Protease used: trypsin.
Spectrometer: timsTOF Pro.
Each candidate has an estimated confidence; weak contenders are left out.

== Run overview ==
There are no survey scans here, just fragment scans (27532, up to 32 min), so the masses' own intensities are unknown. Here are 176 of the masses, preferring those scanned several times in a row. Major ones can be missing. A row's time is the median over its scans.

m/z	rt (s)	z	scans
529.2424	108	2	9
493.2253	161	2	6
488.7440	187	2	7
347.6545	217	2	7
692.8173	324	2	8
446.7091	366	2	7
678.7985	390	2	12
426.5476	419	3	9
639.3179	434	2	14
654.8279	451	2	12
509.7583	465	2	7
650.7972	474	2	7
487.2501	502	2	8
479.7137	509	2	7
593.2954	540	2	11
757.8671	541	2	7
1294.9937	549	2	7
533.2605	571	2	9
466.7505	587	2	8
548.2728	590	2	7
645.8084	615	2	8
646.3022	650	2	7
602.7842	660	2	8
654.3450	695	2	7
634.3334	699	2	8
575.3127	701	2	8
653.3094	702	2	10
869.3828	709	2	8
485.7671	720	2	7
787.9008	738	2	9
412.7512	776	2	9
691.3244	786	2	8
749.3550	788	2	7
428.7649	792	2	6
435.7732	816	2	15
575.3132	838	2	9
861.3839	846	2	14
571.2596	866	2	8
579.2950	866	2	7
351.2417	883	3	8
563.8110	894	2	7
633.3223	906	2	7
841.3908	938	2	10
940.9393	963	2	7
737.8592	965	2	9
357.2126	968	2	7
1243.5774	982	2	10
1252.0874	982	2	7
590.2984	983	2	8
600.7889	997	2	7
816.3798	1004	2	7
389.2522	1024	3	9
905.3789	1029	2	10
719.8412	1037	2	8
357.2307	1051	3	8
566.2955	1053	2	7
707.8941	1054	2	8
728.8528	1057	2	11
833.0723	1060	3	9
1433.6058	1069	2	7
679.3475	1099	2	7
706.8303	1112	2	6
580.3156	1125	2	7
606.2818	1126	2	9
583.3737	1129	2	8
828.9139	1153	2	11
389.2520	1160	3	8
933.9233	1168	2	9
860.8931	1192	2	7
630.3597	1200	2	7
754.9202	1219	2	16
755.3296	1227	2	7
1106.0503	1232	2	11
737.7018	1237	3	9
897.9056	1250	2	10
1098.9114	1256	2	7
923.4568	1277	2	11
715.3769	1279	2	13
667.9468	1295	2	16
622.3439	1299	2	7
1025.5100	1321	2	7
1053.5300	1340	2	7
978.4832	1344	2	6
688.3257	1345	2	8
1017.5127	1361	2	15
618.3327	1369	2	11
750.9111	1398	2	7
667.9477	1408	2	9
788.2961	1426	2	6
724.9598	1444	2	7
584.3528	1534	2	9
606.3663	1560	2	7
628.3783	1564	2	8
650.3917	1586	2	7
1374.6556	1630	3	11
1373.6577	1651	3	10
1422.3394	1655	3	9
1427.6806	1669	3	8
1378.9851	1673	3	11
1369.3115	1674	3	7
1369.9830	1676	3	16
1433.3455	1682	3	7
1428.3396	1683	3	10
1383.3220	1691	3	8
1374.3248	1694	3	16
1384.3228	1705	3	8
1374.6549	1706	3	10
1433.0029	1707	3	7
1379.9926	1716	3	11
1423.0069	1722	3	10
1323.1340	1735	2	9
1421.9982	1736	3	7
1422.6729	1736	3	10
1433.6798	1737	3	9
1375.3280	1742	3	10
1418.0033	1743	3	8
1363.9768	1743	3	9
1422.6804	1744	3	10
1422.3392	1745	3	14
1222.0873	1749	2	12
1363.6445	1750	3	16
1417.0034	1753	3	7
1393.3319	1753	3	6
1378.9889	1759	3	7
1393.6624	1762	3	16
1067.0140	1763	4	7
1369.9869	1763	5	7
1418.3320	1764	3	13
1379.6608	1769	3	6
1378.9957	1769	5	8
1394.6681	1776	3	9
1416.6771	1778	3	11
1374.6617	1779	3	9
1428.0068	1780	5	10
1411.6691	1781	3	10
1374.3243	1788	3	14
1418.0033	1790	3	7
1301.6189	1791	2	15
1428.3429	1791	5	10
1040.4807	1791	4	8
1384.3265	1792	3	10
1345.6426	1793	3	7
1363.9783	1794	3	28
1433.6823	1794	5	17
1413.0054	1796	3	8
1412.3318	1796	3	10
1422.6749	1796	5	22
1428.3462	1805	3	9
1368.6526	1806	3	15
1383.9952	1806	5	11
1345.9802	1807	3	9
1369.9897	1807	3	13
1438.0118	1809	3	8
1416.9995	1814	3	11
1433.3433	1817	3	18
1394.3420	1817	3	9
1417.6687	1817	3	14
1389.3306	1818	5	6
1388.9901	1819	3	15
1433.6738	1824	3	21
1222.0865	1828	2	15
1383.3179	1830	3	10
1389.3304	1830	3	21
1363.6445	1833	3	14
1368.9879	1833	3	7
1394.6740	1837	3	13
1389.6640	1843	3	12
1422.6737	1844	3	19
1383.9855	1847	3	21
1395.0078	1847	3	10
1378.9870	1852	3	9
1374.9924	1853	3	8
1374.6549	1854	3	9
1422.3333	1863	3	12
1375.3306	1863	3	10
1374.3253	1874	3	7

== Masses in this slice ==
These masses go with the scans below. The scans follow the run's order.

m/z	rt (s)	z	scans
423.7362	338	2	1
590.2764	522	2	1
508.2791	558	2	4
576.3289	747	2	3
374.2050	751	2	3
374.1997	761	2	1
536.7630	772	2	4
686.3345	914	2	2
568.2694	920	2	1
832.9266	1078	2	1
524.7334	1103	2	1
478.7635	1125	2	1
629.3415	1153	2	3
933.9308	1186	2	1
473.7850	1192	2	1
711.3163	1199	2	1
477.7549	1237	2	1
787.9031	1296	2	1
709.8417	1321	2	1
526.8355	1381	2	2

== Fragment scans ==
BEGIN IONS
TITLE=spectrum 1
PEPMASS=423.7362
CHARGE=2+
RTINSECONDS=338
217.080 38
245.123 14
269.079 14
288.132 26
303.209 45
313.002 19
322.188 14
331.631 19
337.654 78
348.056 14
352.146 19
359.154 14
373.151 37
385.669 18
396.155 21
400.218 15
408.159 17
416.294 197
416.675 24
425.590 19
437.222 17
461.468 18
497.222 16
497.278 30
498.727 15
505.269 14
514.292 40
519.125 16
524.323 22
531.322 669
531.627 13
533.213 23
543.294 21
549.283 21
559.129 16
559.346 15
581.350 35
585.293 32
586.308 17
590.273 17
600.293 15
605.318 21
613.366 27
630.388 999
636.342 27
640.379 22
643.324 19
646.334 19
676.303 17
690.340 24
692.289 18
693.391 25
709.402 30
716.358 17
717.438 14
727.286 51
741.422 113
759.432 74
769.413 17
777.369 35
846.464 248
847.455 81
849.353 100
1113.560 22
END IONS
Peptide: SEVDLKR [98%]
Fragment annotation: 630.388 (y5) | 531.322 (y4) | 846.464 (precursor) | 416.294 (y3) | 741.422 (y6-H2O) | 759.432 (y6) | 303.209 (y2) | 514.292 (y4-NH3) | 217.080 (b2) | 613.366 (y5-NH3)

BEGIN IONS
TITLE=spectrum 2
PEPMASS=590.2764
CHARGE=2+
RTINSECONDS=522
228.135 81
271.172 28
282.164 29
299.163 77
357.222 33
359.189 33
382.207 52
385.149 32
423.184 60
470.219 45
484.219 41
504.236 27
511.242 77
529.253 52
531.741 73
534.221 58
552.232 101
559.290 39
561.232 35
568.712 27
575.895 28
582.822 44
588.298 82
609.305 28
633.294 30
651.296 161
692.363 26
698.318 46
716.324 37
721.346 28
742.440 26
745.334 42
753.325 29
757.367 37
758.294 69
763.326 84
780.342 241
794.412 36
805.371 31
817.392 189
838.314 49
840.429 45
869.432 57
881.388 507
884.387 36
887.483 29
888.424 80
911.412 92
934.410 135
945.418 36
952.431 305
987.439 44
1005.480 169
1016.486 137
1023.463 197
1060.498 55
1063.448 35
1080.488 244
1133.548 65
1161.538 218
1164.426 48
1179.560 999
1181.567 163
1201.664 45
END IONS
Peptide: VGAATEVEM(ox)KE [99%]
Fragment annotation: 1179.560 (precursor) | 881.388 (y7) | 952.431 (y8) | 1080.488 (y10) | 780.342 (y6) | 1023.463 (y9) | 817.392 (y7-CH4SO) | 651.296 (y5) | 1016.486 (y10-CH4SO) | 934.410 (y8-H2O) | 552.232 (y4) | 763.326 (y6-NH3) | 228.135 (b3) | 888.424 (y8-CH4SO) | 511.242 (b6-H2O) | 531.741 (y10-H2O²⁺) | 423.184 (y3) | 534.221 (y4-H2O) | 529.253 (b6) | 382.207 (b5-H2O) | 757.367 (b8) | 1063.448 (y10-NH3) | 359.189 (y3-CH4SO) | 633.294 (y5-H2O)

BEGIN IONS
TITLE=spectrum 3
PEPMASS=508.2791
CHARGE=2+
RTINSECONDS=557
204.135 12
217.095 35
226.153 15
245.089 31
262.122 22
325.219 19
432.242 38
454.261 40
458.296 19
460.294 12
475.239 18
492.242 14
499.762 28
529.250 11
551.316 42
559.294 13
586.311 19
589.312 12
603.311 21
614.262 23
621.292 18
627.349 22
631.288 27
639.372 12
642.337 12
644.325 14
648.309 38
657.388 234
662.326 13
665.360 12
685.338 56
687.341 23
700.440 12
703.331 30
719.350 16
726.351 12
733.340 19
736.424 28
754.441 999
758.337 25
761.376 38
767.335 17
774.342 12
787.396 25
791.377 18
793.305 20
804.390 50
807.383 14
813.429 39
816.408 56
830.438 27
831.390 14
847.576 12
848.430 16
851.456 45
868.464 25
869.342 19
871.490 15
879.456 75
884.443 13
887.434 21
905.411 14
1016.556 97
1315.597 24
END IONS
Peptide: FNPPKVEGK [95%]
Fragment annotation: 754.441 (y7) | 657.388 (y6) | 851.456 (y8-NH3) | 551.316 (internal-PPKVE) | 454.261 (internal-PKVE) | 432.242 (y4) | 245.089 (b2-NH3) | 736.424 (y7-H2O) | 499.762 (precursor-NH3²⁺) | 325.219 (internal-PKV) | 226.153 (internal-PK) | 204.135 (y2) | 639.372 (y6-H2O)

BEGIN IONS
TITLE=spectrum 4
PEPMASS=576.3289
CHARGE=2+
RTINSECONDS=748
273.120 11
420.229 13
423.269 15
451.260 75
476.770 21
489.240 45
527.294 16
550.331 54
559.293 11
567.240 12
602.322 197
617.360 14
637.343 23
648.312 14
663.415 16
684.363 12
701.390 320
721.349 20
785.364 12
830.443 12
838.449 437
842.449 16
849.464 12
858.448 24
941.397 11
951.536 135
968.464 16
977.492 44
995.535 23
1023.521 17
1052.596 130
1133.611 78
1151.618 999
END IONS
Peptide: VTIHVLQGER [99%]
Fragment annotation: 838.449 (y7) | 701.390 (y6) | 602.322 (y5) | 951.536 (y8) | 451.260 (b4) | 550.331 (b5) | 489.240 (y4) | 663.415 (b6) | 423.269 (a4) | 684.363 (y6-NH3)

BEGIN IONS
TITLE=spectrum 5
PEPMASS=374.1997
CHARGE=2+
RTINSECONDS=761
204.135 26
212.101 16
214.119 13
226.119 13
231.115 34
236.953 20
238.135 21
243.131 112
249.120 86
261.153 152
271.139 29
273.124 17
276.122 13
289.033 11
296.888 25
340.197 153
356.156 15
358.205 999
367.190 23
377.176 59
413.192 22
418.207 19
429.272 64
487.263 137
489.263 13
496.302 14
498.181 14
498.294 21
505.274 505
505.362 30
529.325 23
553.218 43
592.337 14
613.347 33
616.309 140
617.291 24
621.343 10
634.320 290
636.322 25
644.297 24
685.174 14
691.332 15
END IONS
Peptide: LEFPGGK [90%]
Fragment annotation: 358.205 (y4) | 505.274 (y5) | 634.320 (y6) | 340.197 (y4-H2O) | 261.153 (y3) | 616.309 (y6-H2O) | 487.263 (b4) | 243.131 (b2) | 204.135 (y2) | 617.291 (y6-NH3) | 212.101 (internal-PGG)

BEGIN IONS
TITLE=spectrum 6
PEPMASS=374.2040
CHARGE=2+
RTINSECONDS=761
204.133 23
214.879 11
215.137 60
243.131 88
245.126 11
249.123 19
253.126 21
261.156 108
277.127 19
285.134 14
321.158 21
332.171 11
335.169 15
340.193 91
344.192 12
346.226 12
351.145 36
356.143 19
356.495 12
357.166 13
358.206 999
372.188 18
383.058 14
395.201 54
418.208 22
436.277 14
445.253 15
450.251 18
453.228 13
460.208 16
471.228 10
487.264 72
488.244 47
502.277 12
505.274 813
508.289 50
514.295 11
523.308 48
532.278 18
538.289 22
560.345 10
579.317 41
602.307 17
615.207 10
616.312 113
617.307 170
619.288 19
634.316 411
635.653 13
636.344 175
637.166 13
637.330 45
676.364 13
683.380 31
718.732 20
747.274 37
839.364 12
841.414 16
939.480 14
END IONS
Same precursor as scan 5 and at about the same time. Recurring here: scan 5's b2, y2, y3, y4, y5 and y6.
Peptide: LEFPGGK [99%]
Fragment annotation: 358.206 (y4) | 505.274 (y5) | 634.316 (y6) | 261.156 (y3) | 340.193 (y4-H2O) | 243.131 (b2) | 215.137 (a2) | 488.244 (y5-NH3) | 204.133 (y2) | 372.188 (b3-H2O) | 245.126 (internal-FP)

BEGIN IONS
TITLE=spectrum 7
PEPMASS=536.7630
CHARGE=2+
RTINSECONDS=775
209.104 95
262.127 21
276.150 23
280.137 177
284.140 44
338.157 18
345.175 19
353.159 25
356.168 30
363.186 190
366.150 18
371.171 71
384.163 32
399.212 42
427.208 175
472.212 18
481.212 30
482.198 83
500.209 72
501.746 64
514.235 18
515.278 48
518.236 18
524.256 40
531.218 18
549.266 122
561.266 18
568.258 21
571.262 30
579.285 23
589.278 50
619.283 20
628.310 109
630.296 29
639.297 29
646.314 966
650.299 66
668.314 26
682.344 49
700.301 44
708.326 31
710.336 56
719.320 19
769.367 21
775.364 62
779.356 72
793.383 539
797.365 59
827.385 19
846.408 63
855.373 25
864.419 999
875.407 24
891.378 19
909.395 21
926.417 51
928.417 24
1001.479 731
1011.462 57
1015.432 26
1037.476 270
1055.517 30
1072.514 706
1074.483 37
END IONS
Peptide: AHAFPWSEK [99%]
Fragment annotation: 864.419 (y7) | 646.314 (y5) | 1001.479 (y8) | 1072.514 (precursor) | 793.383 (y6) | 363.186 (y3) | 280.137 (b3) | 427.208 (b4) | 549.266 (y4) | 628.310 (y5-H2O) | 209.104 (b2) | 500.209 (internal-PWSE) | 779.356 (b7-H2O) | 371.171 (internal-PWS) | 846.408 (y7-H2O) | 775.364 (y6-H2O) | 797.365 (b7) | 710.336 (b6) | 926.417 (b8) | 682.344 (a6) | 284.140 (internal-PW) | 399.212 (a4) | 524.256 (b5) | 356.168 (internal-HAF) | 353.159 (internal-PWS-H2O) | 276.150 (y2) | 262.127 (b3-H2O) | 345.175 (y3-H2O) | 518.236 (internal-FPWS)

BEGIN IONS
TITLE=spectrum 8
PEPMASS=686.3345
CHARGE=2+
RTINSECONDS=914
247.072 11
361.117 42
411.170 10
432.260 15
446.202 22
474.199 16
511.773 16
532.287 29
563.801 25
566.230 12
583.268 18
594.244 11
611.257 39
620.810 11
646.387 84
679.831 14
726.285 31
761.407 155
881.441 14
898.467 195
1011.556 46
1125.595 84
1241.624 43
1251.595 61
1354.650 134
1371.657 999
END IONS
Peptide: MDNIHDTLSGLR [99%]
Fragment annotation: 1371.657 (precursor) | 898.467 (y8) | 761.407 (y7) | 646.387 (y6) | 1125.595 (y10) | 1011.556 (y9) | 361.117 (b3) | 611.257 (b5) | 726.285 (b6) | 446.202 (a4) | 474.199 (b4) | 432.260 (y4) | 881.441 (y8-NH3) | 620.810 (y11²⁺) | 247.072 (b2) | 594.244 (b5-NH3)

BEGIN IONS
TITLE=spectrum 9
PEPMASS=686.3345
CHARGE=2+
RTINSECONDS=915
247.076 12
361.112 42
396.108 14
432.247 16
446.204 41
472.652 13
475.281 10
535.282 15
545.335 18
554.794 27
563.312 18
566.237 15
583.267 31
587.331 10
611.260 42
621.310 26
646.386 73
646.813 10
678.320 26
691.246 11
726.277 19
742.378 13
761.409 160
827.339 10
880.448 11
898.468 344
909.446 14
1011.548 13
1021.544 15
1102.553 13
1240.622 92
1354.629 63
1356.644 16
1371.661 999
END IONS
The same precursor as scan 8 and at about the same time. The peaks in common include scan 8's b2, b3, b5, b6, y6, y7, y8 and y9.
Peptide: MDNIHDTLSGLR [99%]
Fragment annotation: 1371.661 (precursor) | 898.468 (y8) | 761.409 (y7) | 1240.622 (y11) | 646.386 (y6) | 361.112 (b3) | 611.260 (b5) | 554.794 (y10-NH3²⁺) | 726.277 (b6) | 563.312 (y10²⁺) | 545.335 (y5) | 432.247 (y4) | 1011.548 (y9) | 247.076 (b2) | 880.448 (y8-H2O) | 827.339 (b7)

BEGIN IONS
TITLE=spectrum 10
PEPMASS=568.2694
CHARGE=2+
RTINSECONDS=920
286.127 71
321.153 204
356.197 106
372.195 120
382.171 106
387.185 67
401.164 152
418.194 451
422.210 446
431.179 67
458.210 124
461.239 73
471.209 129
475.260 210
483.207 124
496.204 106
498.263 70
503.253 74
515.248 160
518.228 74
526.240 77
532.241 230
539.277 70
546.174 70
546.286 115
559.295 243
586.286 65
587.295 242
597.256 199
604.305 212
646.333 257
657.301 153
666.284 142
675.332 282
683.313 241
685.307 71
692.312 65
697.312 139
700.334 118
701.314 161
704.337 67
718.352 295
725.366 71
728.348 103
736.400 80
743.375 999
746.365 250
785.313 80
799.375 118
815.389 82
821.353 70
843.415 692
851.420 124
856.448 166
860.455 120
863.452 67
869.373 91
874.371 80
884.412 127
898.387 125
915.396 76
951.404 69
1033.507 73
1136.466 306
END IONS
Peptide: ALNGFTNPSTN [99%]
Fragment annotation: 418.194 (y4) | 718.352 (b7) | 532.241 (y5) | 604.305 (b6) | 701.314 (b7-NH3) | 401.164 (y4-NH3) | 884.412 (b9-H2O) | 700.334 (b7-H2O) | 356.197 (b4) | 815.389 (b8) | 503.253 (b5) | 951.404 (y9)

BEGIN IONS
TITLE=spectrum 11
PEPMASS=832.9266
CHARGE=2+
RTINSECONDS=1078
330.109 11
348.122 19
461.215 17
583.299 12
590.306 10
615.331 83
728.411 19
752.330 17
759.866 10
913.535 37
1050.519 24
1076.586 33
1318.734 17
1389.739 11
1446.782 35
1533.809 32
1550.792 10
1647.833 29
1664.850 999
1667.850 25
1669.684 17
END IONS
Peptide: MSELQYGKIPELEK [99%]
Fragment annotation: 1664.850 (precursor) | 615.331 (y5) | 913.535 (y8) | 1446.782 (y12) | 1076.586 (y9) | 1533.809 (y13) | 1050.519 (b9) | 728.411 (y6) | 348.122 (b3) | 752.330 (b6) | 461.215 (b4) | 330.109 (b3-H2O) | 759.866 (b13²⁺)

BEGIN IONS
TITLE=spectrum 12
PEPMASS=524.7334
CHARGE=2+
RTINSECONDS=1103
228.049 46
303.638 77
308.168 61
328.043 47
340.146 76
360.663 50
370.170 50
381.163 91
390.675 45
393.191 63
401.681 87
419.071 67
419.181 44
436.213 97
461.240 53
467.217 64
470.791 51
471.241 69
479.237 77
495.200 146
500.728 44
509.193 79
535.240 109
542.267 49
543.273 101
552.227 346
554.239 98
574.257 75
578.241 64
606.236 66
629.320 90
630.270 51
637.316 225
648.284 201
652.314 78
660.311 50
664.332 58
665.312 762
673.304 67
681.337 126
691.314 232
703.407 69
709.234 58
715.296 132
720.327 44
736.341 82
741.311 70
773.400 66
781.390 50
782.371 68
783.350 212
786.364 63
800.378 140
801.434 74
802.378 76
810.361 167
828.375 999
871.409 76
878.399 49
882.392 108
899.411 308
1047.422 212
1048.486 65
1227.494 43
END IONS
Peptide: GNWHGLYAM [99%]
Fragment annotation: 828.375 (b7) | 665.312 (b6) | 552.227 (b5) | 899.411 (b8) | 691.314 (y6) | 637.316 (a6) | 648.284 (b6-NH3) | 810.361 (b7-H2O) | 495.200 (b4) | 800.378 (a7) | 882.392 (b8-NH3) | 381.163 (internal-WHG) | 871.409 (a8) | 308.168 (internal-HGL)

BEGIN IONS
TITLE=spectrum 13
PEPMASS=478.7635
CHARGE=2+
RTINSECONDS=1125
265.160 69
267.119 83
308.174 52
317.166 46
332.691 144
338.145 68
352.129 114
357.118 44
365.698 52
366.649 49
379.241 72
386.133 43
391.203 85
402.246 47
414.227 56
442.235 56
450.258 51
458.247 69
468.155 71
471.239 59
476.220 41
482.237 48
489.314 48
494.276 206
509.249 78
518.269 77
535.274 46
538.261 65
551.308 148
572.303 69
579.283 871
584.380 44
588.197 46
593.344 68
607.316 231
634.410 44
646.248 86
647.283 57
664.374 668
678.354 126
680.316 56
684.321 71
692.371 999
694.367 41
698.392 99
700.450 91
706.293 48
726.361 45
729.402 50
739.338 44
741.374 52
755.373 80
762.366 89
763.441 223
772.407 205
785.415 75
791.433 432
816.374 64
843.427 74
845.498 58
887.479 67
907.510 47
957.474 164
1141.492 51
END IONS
Peptide: ALAEHGIVF [90%]
Fragment annotation: 692.371 (b7) | 579.283 (b6) | 664.374 (a7) | 791.433 (b8) | 763.441 (a8) | 772.407 (y7) | 338.145 (internal-AEH) | 308.174 (internal-HGI)

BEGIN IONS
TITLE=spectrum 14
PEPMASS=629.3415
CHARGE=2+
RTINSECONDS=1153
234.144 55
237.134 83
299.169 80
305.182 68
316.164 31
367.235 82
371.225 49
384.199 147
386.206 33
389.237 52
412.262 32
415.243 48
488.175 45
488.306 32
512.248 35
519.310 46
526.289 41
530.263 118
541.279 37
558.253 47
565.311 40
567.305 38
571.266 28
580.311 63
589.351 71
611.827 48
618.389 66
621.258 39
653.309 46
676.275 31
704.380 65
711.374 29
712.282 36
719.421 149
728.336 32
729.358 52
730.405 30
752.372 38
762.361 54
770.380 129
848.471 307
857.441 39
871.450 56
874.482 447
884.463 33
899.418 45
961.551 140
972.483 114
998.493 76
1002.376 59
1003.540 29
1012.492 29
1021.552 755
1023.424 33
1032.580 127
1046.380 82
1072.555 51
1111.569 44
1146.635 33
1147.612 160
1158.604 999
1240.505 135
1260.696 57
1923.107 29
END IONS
Peptide: VHFGIDTVELK [99%]
Fragment annotation: 1158.604 (y10) | 1021.552 (y9) | 874.482 (y8) | 384.199 (b3) | 770.380 (b7) | 237.134 (b2) | 998.493 (b9) | 589.351 (y5) | 704.380 (y6) | 389.237 (y3) | 371.225 (y3-H2O) | 1111.569 (b10) | 752.372 (b7-H2O) | 488.306 (y4) | 1003.540 (y9-H2O)

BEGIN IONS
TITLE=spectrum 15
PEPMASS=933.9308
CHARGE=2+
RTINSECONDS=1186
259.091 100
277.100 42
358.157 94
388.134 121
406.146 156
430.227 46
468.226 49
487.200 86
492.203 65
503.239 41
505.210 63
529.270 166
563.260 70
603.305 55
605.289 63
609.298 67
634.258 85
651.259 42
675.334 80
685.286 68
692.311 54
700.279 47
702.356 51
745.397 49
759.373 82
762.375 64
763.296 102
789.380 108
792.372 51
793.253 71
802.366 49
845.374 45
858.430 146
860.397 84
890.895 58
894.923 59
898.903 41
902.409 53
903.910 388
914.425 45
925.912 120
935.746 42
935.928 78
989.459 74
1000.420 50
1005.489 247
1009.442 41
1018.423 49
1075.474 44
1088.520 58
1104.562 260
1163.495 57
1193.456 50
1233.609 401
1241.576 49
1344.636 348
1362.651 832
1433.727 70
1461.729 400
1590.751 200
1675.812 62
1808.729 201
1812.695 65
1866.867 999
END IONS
Peptide: AATSVKDANFVEEVEEE [99%]
Fragment annotation: 1362.651 (b13) | 1233.609 (b12) | 1461.729 (b14) | 1344.636 (b13-H2O) | 1104.562 (b11) | 1005.489 (b10) | 1590.751 (b15) | 406.146 (y3) | 858.430 (b9) | 388.134 (y3-H2O) | 763.296 (y6) | 259.091 (y2-H2O) | 358.157 (internal-VEE) | 487.200 (y4-H2O) | 634.258 (y5) | 860.397 (b16²⁺) | 1433.727 (a14) | 505.210 (y4) | 430.227 (b5) | 277.100 (y2) | 1009.442 (y8)

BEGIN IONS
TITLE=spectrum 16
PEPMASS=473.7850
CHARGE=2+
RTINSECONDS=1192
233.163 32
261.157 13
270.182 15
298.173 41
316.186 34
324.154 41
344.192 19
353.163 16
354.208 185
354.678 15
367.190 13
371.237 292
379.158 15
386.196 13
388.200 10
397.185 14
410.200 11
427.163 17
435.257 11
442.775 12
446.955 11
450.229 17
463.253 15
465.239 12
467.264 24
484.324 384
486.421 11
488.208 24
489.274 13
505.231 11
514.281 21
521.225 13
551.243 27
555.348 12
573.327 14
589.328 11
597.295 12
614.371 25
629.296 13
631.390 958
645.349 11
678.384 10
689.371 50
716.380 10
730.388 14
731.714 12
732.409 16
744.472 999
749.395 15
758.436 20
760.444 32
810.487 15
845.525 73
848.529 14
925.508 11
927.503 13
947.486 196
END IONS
Peptide: TTLFIPVR [99%]
Fragment annotation: 744.472 (y6) | 631.390 (y5) | 484.324 (y4) | 371.237 (y3) | 354.208 (y3-NH3) | 845.525 (y7) | 298.173 (b3-H2O) | 316.186 (b3) | 233.163 (internal-LF-CO) | 614.371 (y5-NH3) | 463.253 (b4) | 261.157 (internal-LF) | 435.257 (a4)

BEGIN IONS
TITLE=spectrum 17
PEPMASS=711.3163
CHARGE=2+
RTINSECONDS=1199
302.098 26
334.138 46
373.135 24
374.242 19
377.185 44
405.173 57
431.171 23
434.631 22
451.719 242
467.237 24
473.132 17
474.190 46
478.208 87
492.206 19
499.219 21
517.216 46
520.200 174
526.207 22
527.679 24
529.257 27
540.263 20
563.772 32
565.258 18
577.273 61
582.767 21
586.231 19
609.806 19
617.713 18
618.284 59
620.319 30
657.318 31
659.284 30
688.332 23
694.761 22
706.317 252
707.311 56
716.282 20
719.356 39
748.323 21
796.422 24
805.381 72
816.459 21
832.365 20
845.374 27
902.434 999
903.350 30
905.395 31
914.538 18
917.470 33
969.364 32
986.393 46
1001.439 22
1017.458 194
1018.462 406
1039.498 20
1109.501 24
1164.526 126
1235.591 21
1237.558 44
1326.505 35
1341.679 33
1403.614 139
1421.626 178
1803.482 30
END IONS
Peptide: GEAFDPVEVDMGR [99%]
Fragment annotation: 902.434 (y8) | 706.317 (y6) | 451.719 (y8²⁺) | 1017.458 (y9) | 1421.626 (precursor) | 520.200 (b5) | 1164.526 (y10) | 478.208 (y4) | 805.381 (y7) | 577.273 (y5) | 618.284 (y11²⁺) | 405.173 (b4) | 334.138 (internal-AFD) | 582.767 (y10²⁺) | 540.263 (internal-PVEVD) | 492.206 (a5)

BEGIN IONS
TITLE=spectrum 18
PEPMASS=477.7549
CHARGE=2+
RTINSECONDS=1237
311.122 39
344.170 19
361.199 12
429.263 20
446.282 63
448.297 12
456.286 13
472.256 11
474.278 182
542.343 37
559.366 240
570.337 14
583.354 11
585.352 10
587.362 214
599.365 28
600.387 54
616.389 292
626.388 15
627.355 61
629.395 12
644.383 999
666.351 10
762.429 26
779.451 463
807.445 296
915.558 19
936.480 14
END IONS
Peptide: RFGLLGYE [99%]
Fragment annotation: 644.383 (b6) | 779.451 (a7) | 807.445 (b7) | 616.389 (a6) | 559.366 (a5) | 587.362 (b5) | 474.278 (b4) | 446.282 (a4) | 627.355 (b6-NH3) | 311.122 (y2) | 344.170 (b3-NH3) | 570.337 (b5-NH3) | 361.199 (b3)

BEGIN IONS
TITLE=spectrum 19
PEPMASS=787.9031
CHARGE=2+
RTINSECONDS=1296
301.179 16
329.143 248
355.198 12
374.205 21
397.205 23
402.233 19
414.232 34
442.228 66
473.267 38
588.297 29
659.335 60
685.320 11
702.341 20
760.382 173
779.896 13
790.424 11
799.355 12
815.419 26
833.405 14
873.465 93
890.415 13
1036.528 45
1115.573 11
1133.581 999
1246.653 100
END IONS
Peptide: DVNLPYITADATGPK [99%]
Fragment annotation: 1133.581 (y11) | 329.143 (b3) | 760.382 (y8) | 1246.653 (y12) | 873.465 (y9) | 442.228 (b4) | 659.335 (y7) | 1036.528 (y10) | 473.267 (y5) | 414.232 (a4) | 588.297 (y6) | 815.419 (b7) | 374.205 (internal-LPY) | 702.341 (b6) | 402.233 (y4) | 1115.573 (y11-H2O) | 685.320 (b6-NH3)

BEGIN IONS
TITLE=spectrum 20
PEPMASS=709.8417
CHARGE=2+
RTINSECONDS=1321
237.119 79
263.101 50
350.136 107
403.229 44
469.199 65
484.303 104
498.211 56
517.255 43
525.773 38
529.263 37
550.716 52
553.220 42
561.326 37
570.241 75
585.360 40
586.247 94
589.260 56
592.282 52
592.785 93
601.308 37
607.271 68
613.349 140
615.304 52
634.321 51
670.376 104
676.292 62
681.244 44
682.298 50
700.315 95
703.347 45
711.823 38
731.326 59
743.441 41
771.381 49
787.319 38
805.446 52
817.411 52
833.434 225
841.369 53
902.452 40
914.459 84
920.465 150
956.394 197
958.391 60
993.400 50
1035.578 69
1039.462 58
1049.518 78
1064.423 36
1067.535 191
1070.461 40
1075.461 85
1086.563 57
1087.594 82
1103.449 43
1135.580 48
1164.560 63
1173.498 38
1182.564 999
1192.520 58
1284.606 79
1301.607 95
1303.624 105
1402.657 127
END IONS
Peptide: LLKEEGYSFDFA [99%]
Fragment annotation: 1182.564 (b10) | 833.434 (b7) | 1067.535 (b9) | 920.465 (b8) | 613.349 (b5) | 484.303 (b4) | 670.376 (b6) | 586.247 (y5) | 237.119 (y2) | 1049.518 (b9-H2O) | 1164.560 (b10-H2O) | 1192.520 (y10) | 805.446 (a7) | 263.101 (internal-FD) | 902.452 (b8-H2O) | 585.360 (a5) | 1064.423 (y9)

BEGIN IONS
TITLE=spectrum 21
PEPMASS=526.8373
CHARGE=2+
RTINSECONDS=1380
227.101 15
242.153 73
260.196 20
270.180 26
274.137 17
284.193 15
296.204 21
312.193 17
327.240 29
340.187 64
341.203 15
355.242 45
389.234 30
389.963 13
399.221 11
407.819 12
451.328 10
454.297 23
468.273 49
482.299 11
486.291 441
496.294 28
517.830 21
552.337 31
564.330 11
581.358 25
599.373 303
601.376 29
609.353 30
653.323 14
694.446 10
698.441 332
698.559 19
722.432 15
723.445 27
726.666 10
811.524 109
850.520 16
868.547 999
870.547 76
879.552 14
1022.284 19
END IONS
Peptide: ALGLVLPELK [99%]
Fragment annotation: 868.547 (y8) | 486.291 (y4) | 698.441 (y6) | 599.373 (y5) | 811.524 (y7) | 242.153 (b3) | 340.187 (internal-LPE) | 468.273 (y4-H2O) | 389.234 (y3) | 270.180 (internal-GLV) | 581.358 (y5-H2O) | 454.297 (b5) | 517.830 (precursor-H2O²⁺) | 260.196 (y2) | 284.193 (internal-LGL) | 227.101 (internal-PE)

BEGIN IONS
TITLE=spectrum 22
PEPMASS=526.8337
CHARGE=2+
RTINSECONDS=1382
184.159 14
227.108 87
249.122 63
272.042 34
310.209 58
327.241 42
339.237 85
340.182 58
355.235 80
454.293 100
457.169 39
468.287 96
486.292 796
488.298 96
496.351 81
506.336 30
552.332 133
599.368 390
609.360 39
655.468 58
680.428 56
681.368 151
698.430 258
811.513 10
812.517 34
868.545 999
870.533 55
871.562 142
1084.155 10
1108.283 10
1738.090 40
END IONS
Same precursor as scan 21 and at about the same time. The peaks in common include that scan's b5, y4, y5, y6, y7 and y8.
Peptide: ALGLVLPELK [99%]
Fragment annotation: 868.545 (y8) | 486.292 (y4) | 599.368 (y5) | 698.430 (y6) | 454.293 (b5) | 468.287 (y4-H2O) | 355.235 (b4) | 310.209 (internal-VLP) | 340.182 (internal-LPE) | 680.428 (y6-H2O) | 811.513 (y7)

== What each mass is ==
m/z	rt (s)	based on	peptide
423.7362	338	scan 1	SEVDLKR
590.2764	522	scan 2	VGAATEVEM(ox)KE
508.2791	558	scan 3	FNPPKVEGK
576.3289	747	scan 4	VTIHVLQGER
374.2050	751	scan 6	LEFPGGK
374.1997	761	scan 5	LEFPGGK
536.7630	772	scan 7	AHAFPWSEK
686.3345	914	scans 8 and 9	MDNIHDTLSGLR
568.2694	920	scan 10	ALNGFTNPSTN
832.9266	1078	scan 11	MSELQYGKIPELEK
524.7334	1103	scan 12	GNWHGLYAM
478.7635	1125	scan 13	ALAEHGIVF
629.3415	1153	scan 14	VHFGIDTVELK
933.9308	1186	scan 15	AATSVKDANFVEEVEEE
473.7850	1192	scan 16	TTLFIPVR
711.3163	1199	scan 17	GEAFDPVEVDMGR
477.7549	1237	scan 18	RFGLLGYE
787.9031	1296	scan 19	DVNLPYITADATGPK
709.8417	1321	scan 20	LLKEEGYSFDFA
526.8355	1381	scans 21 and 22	ALGLVLPELK